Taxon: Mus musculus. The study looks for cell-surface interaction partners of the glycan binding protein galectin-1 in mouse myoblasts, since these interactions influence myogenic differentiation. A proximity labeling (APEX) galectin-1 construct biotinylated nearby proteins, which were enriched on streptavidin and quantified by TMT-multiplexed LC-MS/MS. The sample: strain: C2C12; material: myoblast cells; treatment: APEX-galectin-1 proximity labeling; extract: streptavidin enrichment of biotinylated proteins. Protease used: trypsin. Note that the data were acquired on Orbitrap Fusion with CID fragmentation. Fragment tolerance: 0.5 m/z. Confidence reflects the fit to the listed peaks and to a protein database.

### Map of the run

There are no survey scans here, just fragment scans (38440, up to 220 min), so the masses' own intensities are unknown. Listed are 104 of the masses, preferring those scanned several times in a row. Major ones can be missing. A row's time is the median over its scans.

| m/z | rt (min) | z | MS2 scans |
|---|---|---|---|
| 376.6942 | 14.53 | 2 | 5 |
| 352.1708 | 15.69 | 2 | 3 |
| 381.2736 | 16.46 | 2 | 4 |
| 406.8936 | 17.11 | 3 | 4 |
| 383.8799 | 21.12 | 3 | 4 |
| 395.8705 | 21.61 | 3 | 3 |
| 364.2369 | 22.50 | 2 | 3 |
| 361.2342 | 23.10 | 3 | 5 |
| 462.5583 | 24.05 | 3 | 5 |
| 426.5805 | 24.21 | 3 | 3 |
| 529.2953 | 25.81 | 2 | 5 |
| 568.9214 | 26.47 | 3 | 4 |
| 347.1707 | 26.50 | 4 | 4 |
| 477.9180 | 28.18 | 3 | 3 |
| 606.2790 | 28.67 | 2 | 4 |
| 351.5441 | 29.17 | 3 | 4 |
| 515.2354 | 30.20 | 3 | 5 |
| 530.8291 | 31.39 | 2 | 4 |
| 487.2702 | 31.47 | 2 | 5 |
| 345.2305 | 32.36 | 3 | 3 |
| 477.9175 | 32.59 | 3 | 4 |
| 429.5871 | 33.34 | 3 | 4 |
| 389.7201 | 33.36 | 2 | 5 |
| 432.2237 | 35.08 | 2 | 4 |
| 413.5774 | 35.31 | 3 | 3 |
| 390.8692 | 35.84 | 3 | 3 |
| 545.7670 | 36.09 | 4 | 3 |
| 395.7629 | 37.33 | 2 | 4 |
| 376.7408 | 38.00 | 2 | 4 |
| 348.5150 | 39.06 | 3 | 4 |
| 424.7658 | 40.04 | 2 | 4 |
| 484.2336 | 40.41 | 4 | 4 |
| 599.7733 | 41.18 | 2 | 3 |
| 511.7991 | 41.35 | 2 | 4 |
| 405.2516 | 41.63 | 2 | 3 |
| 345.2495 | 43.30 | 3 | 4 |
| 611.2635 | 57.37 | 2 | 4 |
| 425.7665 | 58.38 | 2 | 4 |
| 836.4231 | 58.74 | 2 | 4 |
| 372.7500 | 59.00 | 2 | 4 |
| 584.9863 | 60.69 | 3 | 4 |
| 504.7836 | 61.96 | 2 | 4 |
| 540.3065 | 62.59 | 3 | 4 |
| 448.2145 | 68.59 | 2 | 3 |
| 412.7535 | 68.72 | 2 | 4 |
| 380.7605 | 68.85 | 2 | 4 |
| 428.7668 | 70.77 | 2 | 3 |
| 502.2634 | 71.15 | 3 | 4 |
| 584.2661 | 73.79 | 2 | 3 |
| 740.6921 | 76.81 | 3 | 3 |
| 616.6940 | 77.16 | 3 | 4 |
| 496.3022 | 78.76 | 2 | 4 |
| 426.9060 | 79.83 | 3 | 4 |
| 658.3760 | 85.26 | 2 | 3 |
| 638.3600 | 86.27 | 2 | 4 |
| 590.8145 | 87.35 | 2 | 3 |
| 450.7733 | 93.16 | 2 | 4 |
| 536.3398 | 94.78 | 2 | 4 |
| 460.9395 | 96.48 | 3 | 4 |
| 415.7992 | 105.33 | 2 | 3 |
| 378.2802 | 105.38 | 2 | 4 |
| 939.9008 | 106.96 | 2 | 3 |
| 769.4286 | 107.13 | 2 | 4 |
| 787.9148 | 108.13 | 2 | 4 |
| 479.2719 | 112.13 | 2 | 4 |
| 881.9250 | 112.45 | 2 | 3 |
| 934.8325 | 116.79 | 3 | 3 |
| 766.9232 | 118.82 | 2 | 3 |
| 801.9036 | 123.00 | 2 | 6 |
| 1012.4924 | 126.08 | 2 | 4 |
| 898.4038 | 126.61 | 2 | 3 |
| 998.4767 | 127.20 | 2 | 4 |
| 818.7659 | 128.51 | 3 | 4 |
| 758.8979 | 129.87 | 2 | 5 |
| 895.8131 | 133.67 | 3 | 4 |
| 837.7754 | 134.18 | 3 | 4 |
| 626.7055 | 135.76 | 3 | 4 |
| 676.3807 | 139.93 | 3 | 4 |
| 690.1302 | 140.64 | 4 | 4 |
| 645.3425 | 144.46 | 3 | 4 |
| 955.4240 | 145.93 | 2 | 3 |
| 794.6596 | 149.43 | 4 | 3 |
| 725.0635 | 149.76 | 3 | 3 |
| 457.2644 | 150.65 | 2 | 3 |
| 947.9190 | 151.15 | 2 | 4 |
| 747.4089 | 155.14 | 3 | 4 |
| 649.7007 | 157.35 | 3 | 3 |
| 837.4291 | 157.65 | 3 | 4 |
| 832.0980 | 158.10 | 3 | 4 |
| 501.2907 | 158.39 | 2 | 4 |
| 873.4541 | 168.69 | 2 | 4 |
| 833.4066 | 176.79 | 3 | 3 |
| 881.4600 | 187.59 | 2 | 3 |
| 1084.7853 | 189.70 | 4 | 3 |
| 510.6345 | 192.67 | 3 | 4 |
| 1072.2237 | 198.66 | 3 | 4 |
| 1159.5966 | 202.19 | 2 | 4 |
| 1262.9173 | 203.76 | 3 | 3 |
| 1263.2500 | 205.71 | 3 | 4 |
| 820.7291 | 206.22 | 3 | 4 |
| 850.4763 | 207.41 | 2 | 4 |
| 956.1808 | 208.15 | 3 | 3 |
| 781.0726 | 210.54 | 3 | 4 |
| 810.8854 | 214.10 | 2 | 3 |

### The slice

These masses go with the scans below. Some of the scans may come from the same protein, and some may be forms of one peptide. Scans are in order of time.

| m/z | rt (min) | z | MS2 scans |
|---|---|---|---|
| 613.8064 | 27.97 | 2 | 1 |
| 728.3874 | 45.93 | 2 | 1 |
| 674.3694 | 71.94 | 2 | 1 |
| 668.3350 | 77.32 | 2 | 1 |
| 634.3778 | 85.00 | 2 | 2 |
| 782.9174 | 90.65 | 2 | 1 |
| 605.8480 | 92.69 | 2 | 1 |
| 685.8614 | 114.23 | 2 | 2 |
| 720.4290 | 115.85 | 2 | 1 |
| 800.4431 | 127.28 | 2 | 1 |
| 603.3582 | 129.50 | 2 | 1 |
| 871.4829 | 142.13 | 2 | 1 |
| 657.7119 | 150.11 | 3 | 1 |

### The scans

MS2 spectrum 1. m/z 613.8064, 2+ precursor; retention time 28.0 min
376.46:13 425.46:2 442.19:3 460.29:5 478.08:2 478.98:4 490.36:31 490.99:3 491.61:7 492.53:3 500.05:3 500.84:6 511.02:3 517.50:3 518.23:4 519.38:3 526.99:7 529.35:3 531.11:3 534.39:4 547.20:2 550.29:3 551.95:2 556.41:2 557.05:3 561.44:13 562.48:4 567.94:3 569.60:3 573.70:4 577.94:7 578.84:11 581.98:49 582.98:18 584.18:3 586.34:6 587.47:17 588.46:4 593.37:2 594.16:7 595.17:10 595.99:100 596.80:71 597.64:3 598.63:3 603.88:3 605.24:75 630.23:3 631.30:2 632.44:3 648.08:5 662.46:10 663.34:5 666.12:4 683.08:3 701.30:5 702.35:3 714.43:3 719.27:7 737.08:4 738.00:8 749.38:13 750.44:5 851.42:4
Assignments: parent-H2O++ 605.24, y2+ 490.36, y3+ 561.44, y1+ 376.46, y5+ 749.38, y4+ 662.46, b5-H2O+ 460.29, y4+ isotope 663.34, y5+ isotope 750.44, y3+ isotope 562.48, b9+ 851.42
Best hit: SSSSESTANK[TMT6plex]
Certainty: 0.99
Close rivals: none
From: VPS10 domain-containing receptor SorCS2 (Sorcs2, Q9EPR5)

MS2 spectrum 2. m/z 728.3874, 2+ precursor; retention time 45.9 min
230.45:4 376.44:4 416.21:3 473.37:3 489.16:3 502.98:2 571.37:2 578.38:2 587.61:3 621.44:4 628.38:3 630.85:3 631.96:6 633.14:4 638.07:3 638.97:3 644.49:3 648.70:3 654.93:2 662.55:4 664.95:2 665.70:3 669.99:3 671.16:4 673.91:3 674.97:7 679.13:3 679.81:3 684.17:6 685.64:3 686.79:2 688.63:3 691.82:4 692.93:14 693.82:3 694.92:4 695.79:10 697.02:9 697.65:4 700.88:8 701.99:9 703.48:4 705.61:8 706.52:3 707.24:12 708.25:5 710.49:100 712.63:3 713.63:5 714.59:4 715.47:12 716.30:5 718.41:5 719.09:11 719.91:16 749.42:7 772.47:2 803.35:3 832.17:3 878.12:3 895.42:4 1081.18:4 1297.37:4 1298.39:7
Assignments: b5+ 707.24, parent-H2O++ 719.09, y5+ 749.42, b5+ isotope 708.25, b7+ 895.42, y4+ 662.55, y4-H2O+ 644.49, b4+ 578.38
Best hit: [TMT6plex]-SSSSESTANK[TMT6plex]
Certainty: 0.90
Close rivals: none
From: VPS10 domain-containing receptor SorCS2 (Sorcs2, Q9EPR5)

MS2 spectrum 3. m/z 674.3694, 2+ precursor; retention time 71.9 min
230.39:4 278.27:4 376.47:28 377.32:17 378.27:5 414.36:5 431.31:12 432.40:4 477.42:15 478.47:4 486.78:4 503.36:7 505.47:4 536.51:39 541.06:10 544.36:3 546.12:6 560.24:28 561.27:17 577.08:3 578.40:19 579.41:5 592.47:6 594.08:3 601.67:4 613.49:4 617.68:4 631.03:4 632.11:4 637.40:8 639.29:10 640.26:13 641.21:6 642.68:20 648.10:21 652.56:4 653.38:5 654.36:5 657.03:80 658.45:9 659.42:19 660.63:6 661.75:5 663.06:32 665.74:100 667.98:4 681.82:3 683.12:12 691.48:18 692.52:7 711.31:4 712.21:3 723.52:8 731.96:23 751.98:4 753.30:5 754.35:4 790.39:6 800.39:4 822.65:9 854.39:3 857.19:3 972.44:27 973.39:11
Assignments: parent-H2O++ 665.74, b6+ 657.03, y3-H2O+ 560.24, y1+ 376.47, b9+ 972.44, y3+ 578.40, y4+ 691.48, y2+ 477.42, b6-NH3+ 640.26, b9+ isotope 973.39, b6-H2O+ 639.29, y4+ isotope 692.52, b6-NH3+ isotope 641.21, y3+ isotope 579.41, b7-NH3+ 753.30, y2+ isotope 478.47, b8-NH3+ 854.39
Best hit: QEQGDVLTTK[TMT6plex]
Certainty: 0.99
Close rivals: none
From: VPS10 domain-containing receptor SorCS2 (Sorcs2, Q9EPR5)

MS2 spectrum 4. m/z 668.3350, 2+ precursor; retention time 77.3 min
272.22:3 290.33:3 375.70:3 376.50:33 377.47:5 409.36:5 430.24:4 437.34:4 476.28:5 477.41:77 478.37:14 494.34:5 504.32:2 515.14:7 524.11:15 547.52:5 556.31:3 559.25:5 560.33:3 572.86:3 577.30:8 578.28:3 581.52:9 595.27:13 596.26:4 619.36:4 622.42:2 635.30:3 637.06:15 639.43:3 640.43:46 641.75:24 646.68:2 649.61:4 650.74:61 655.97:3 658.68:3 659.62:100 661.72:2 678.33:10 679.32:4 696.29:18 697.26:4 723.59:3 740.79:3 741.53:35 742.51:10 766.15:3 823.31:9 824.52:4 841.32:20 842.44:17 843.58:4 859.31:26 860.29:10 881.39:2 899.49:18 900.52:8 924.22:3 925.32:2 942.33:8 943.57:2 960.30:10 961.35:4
Assignments: parent-H2O++ 659.62, y2+ 477.41, y3+ 640.43, y4+ 741.53, y1+ 376.50, b8+ 859.31, b8-H2O+ 841.32, b7+ 696.29, y6+ 899.49, y7++ 524.11, y2+ isotope 478.37, b6+ 595.27, b7-H2O+ 678.33, b9+ 960.30, b8+ isotope 860.29, y4+ isotope 742.51, y8++ 581.52, b6-H2O+ 577.30, y6+ isotope 900.52, b9-H2O+ 942.33, b5+ 494.34, y1+ isotope 377.47, b5-H2O+ 476.28, b4+ 437.34, b9+ isotope 961.35, b7+ isotope 697.26, b6+ isotope 596.26, b7-H2O+ isotope 679.32, b6-H2O+ isotope 578.28, b3-H2O+ 272.22, y3-H2O+ 622.42
Best hit: SSDFGTTYTK[TMT6plex]
Certainty: 0.99
Close rivals: none
From: VPS10 domain-containing receptor SorCS2 (Sorcs2, Q9EPR5)

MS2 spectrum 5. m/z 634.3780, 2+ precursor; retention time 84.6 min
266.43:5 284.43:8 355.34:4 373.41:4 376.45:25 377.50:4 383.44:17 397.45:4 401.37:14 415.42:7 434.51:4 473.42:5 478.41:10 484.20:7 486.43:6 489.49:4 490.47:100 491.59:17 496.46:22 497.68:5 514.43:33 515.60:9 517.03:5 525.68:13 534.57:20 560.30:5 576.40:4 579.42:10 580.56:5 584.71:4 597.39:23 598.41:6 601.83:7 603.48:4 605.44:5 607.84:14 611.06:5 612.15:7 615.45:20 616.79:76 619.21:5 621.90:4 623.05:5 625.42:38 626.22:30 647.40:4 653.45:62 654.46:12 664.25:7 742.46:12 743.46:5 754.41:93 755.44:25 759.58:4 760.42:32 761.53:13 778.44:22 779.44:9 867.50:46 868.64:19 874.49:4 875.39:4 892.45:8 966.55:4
Assignments: y2+ 490.47, y4+ 754.41, y3+ 653.45, y5+ 867.50, parent-H2O++ 625.42, b5+ 514.43, b7-H2O+ 760.42, y1+ 376.45, y4+ isotope 755.44, b6-H2O+ 597.39, b5-H2O+ 496.46, b7+ 778.44, y7++ 534.57, b6+ 615.45, y5+ isotope 868.64, b4-H2O+ 383.44, y2+ isotope 491.59, b4+ 401.37, b7-H2O+ isotope 761.53, y3+ isotope 654.46, b7+ isotope 779.44, b5+ isotope 515.60, b8+ 892.45, a5+ 486.43, b6-H2O+ isotope 598.41, y2-NH3+ 473.42, y1+ isotope 377.50, y6+ 966.55, b8-H2O+ 874.49
Best hit: VTTVITYNK[TMT6plex]
Certainty: 0.99
Close rivals: none
From: VPS10 domain-containing receptor SorCS2 (Sorcs2, Q9EPR5)

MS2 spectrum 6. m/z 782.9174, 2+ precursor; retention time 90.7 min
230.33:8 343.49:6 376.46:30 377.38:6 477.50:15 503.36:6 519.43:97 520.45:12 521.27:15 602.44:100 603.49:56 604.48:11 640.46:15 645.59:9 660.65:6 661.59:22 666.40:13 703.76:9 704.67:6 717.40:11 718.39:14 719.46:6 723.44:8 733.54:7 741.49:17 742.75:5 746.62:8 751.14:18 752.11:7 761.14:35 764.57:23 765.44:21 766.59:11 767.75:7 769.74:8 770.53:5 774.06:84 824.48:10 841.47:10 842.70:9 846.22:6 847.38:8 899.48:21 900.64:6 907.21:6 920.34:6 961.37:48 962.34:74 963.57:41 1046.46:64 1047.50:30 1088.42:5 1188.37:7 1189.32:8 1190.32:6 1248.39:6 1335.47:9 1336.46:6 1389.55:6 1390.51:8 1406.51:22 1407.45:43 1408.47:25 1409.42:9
Compared with scan 4, this peptide measures about 229.16 Da heavier. Recurring here: that scan's y1+, y2+, y3+, y4+ and y6+. Moved by the same mass: scan 4's b4+ to 666.40, b5+ to 723.44, b6+ to 824.48, b8+ to 1088.42.
Assignments: b3+ 519.43, parent-H2O++ 774.06, y7+ 1046.46, y7+ isotope 1047.50, y1+ 376.46, y6+ 899.48, y4+ 741.49, y2+ 477.50, y3+ 640.46, b4+ 666.40, b3+ isotope 520.45, b6+ 824.48, b5+ 723.44, y1+ isotope 377.38, y6+ isotope 900.64, b8+ 1088.42
Best hit: [TMT6plex]-SSDFGTTYTK[TMT6plex]
Certainty: 0.99
Close rivals: none
From: VPS10 domain-containing receptor SorCS2 (Sorcs2, Q9EPR5)

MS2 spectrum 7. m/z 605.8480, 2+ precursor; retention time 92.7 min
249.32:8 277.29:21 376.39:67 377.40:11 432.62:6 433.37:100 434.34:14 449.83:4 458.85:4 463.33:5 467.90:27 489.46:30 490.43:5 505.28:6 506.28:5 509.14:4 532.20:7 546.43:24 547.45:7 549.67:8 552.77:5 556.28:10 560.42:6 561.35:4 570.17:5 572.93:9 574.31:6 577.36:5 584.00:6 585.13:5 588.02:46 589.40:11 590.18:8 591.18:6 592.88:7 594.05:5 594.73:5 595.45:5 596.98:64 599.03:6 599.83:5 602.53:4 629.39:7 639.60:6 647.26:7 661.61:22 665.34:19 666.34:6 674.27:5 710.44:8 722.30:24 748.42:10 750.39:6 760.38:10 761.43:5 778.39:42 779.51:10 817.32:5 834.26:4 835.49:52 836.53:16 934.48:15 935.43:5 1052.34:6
Assignments: y2+ 433.37, y1+ or b3+ 376.39, parent-H2O++ 596.98, y6+ 835.49, b7+ 778.39, y7++ 467.90, y3+ 546.43, y4+ 661.61, b2+ 277.29, b6+ 665.34, y6+ isotope 836.53, y7+ 934.48, y2+ isotope 434.34, y5+ 748.42, b7-H2O+ 760.38, b7+ isotope 779.51, y8++ 549.67, a2+ 249.32, b6-H2O+ 647.26, y3+ isotope 547.45, b5-H2O+ 532.20, b6+ isotope 666.34, b7-H2O+ isotope 761.43, b4+ 463.33, y7+ isotope 935.43
Best hit: LYVSSDLGK[TMT6plex]
Certainty: 0.99
Close rivals: none
From: VPS10 domain-containing receptor SorCS2 (Sorcs2, Q9EPR5)

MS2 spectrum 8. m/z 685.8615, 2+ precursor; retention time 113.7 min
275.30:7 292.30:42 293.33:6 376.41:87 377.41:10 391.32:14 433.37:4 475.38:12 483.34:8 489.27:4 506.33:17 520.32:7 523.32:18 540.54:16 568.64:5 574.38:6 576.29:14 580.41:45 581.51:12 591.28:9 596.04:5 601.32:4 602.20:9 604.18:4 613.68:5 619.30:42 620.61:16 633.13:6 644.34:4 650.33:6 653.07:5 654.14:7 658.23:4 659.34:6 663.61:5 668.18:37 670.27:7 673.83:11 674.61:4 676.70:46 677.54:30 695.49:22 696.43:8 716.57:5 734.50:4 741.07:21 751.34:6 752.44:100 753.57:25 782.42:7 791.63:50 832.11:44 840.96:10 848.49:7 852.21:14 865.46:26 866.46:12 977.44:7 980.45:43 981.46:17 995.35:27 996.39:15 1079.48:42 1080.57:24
Assignments: y5+ 752.44, y1+ 376.41, b7+ 791.63, parent-H2O++ 676.70, y3+ 580.41, y7+ 980.45, b5+ 619.30, b2+ 292.30, y8+ 1079.48, b9+ 995.35, y6+ 865.46, y5+ isotope 753.57, y8+ isotope 1080.57, y4+ 695.49, y2+ 523.32, y7+ isotope 981.46, b4+ 506.33, y8++ 540.54, b9+ isotope 996.39, b3+ 391.32, y3+ isotope 581.51, y6+ isotope 866.46, y1+ isotope 377.41, b5-NH3+ 602.20, y4+ isotope 696.43, b2-NH3+ 275.30, b9-H2O+ 977.44, b6-NH3+ 659.34, b6-H2O+ 658.23, b5-H2O+ 601.32, y5-H2O+ 734.50, y6++ 433.37, b4-NH3+ 489.27
Best hit: YQVDLGDGFK[TMT6plex]
Certainty: 0.99
Close rivals: none
From: VPS10 domain-containing receptor SorCS2 (Sorcs2, Q9EPR5)

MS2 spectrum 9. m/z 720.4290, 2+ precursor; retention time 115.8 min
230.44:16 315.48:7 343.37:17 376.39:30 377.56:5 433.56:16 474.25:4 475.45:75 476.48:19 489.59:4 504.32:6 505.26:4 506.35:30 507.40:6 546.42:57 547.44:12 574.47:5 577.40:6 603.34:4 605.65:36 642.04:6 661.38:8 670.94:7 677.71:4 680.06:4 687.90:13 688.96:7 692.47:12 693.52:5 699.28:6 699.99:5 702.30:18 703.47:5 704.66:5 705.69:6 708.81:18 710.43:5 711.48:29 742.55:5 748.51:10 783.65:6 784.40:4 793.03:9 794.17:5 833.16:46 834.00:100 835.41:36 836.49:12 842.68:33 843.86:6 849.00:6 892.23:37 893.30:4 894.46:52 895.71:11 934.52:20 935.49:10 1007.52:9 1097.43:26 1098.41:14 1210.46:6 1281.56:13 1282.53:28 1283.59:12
Compared with scan 7, the neutral mass is about 229.16 Da heavier. Recurring here: that scan's y2+, y3+, y4+, y5+, y6+ and y7+. Moved by the same mass: scan 7's b2+ to 506.35, b4+ to 692.47, b6+ to 894.46, b7+ to 1007.52.
Assignments: y3+ 546.42, b6+ 894.46, y6+ 835.41, b3+ 605.65, b2+ 506.35, y1+ 376.39, parent-H2O++ 711.48, y8+ 1097.43, y7+ 934.52, b1+ 343.37, y2+ 433.56, y8+ isotope 1098.41, b4+ 692.47, y3+ isotope 547.44, y6+ isotope 836.49, y7+ isotope 935.49, y5+ 748.51, b7+ 1007.52, y4+ 661.38, a1+ 315.48, b2+ isotope 507.40, a3+ 577.40, y1+ isotope 377.56, b4+ isotope 693.52
Best hit: [TMT6plex]-LYVSSDLGK[TMT6plex]
Certainty: 0.99
Close rivals: none
From: VPS10 domain-containing receptor SorCS2 (Sorcs2, Q9EPR5)

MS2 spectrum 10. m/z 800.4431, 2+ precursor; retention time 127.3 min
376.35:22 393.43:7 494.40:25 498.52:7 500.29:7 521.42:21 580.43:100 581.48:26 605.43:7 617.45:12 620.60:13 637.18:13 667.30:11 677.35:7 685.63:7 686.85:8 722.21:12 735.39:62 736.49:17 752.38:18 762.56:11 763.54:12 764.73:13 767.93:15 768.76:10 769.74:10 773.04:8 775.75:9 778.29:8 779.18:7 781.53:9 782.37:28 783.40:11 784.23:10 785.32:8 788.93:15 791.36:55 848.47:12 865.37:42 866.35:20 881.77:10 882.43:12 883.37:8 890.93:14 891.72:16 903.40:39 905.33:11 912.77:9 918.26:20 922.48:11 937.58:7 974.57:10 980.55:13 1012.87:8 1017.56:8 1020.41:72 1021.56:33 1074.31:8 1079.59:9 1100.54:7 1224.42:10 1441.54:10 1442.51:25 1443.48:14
Compared with scan 8, the neutral mass is about 229.16 Da heavier. Recurring here: that scan's y1+, y3+, y5+, y6+, y7+ and y8+. Moved by the same mass: that scan's b2+ to 521.42, b3+ to 620.60, b4+ to 735.39, b5+ to 848.47, b7+ to 1020.41.
Assignments: y3+ 580.43, b7+ 1020.41, b4+ 735.39, parent-H2O++ 791.36, y6+ 865.37, b7+ isotope 1021.56, y3+ isotope 581.48, y1+ 376.35, b2+ 521.42, y6+ isotope 866.35, y5+ 752.38, b4+ isotope 736.49, b3+ 620.60, y7+ 980.55, b5+ 848.47, b6+ 905.33, y8+ 1079.59, b1+ 393.43, y4-H2O+ 677.35
Best hit: [TMT6plex]-YQVDLGDGFK[TMT6plex]
Certainty: 0.99
Close rivals: none
From: VPS10 domain-containing receptor SorCS2 (Sorcs2, Q9EPR5)

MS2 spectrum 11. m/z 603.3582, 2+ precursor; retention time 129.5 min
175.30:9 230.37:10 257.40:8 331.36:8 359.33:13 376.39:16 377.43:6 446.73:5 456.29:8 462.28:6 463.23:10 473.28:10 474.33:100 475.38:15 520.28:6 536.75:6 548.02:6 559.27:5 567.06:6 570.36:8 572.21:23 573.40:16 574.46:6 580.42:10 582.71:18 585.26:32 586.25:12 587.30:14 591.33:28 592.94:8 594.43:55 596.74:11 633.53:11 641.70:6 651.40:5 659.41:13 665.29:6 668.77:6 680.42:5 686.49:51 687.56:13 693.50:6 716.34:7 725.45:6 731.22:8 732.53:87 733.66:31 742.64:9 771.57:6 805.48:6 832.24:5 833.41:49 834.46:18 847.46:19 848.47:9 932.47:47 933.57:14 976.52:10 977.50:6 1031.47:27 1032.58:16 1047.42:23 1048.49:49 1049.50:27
Assignments: b2+ 474.33, y6+ 732.53, parent-H2O++ 594.43, b4+ 686.49, b5+ 833.41, b6+ 932.47, y6+ isotope 733.66, b7+ 1031.47, y7+ 847.46, b5+ isotope 834.46, b7+ isotope 1032.58, b2+ isotope 475.38, b6+ isotope 933.57, b4+ isotope 687.56, b1+ 359.33, y5+ 633.53, y7+ isotope 848.47, y1+ 175.30, a1+ 331.36, b2-H2O+ 456.29, y4+ 520.28, a5+ 805.48
Best hit: [TMT6plex]-EDVLFVVR
Certainty: 0.99
Close rivals: none
From: VPS10 domain-containing receptor SorCS2 (Sorcs2, Q9EPR5)

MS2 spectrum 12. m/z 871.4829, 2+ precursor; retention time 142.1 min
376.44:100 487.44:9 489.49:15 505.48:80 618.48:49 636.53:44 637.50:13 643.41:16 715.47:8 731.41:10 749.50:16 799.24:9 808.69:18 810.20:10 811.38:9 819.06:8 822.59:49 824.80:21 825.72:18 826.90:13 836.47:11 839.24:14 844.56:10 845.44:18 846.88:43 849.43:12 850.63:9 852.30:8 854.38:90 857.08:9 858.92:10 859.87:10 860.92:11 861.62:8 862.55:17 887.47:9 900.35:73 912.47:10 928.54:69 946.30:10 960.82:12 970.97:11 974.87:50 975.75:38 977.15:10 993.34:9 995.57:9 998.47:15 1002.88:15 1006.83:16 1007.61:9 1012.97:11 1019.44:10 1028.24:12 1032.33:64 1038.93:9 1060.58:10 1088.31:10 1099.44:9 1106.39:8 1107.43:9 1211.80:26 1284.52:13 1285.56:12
Assignments: y1+ 376.44, y3-H2O+ 618.48, y3+ 636.53, parent-H2O++ 862.55, y4+ 749.50, y2+ 489.49, y3+ isotope 637.50
Best hit: GSLTVQDEYIFLK[TMT6plex]
Certainty: 0.99
Close rivals: none
From: VPS10 domain-containing receptor SorCS2 (Sorcs2, Q9EPR5)

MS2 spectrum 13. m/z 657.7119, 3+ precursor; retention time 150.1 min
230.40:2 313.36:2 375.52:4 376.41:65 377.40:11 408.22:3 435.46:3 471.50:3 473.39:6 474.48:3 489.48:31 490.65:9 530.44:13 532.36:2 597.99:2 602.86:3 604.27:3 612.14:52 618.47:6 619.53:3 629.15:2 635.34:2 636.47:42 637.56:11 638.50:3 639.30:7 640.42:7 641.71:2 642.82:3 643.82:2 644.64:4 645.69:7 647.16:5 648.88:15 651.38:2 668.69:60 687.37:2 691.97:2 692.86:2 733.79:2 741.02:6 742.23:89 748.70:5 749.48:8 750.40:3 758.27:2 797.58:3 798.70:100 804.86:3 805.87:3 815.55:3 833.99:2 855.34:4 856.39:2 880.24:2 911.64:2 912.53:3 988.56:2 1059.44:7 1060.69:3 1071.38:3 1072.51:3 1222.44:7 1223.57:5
Relative to scan 12, the neutral mass is about 229.16 Da heavier. The peaks in common include that scan's y1+, y2+, y3+ and y4+.
Assignments: b12++ 798.70, b11++ 742.23, y1+ 376.41, b10++ 668.69, b9++ 612.14, y3+ 636.47, y2+ 489.48, b8++ 530.44, y1+ isotope 377.40, y3+ isotope 637.56, y2+ isotope 490.65, y4+ 749.48, b8+ 1059.44, y3-H2O+ 618.47, y4+ isotope 750.40, y8++ 642.82, b6+ 815.55, y3-H2O+ isotope 619.53, b6++ 408.22, b5+ 687.37
Best hit: [TMT6plex]-GSLTVQDEYIFLK[TMT6plex]
Certainty: 0.99
Close rivals: none
From: VPS10 domain-containing receptor SorCS2 (Sorcs2, Q9EPR5)

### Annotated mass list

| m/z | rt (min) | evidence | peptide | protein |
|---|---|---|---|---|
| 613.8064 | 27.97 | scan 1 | SSSSESTANK[TMT6plex] | Sorcs2 |
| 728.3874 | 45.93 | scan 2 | [TMT6plex]-SSSSESTANK[TMT6plex] | Sorcs2 |
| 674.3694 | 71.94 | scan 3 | QEQGDVLTTK[TMT6plex] | Sorcs2 |
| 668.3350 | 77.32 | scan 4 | SSDFGTTYTK[TMT6plex] | Sorcs2 |
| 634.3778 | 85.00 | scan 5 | VTTVITYNK[TMT6plex] | Sorcs2 |
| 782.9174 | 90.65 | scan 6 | [TMT6plex]-SSDFGTTYTK[TMT6plex] | Sorcs2 |
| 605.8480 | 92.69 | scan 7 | LYVSSDLGK[TMT6plex] | Sorcs2 |
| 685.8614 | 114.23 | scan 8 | YQVDLGDGFK[TMT6plex] | Sorcs2 |
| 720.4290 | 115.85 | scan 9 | [TMT6plex]-LYVSSDLGK[TMT6plex] | Sorcs2 |
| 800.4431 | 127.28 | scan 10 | [TMT6plex]-YQVDLGDGFK[TMT6plex] | Sorcs2 |
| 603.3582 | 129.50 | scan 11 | [TMT6plex]-EDVLFVVR | Sorcs2 |
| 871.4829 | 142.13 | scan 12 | GSLTVQDEYIFLK[TMT6plex] | Sorcs2 |
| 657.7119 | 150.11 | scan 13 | [TMT6plex]-GSLTVQDEYIFLK[TMT6plex] | Sorcs2 |

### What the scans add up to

- Scans 1, 2, 3, 4, 5, 6, 7, 8, 9, 10, 11, 12 and 13: 8 peptides of VPS10 domain-containing receptor SorCS2 (Sorcs2, Q9EPR5). These scans cover residues 184-193, 272-280, 345-357, 465-473, 715-724 and 798-825 of its 1159 residues.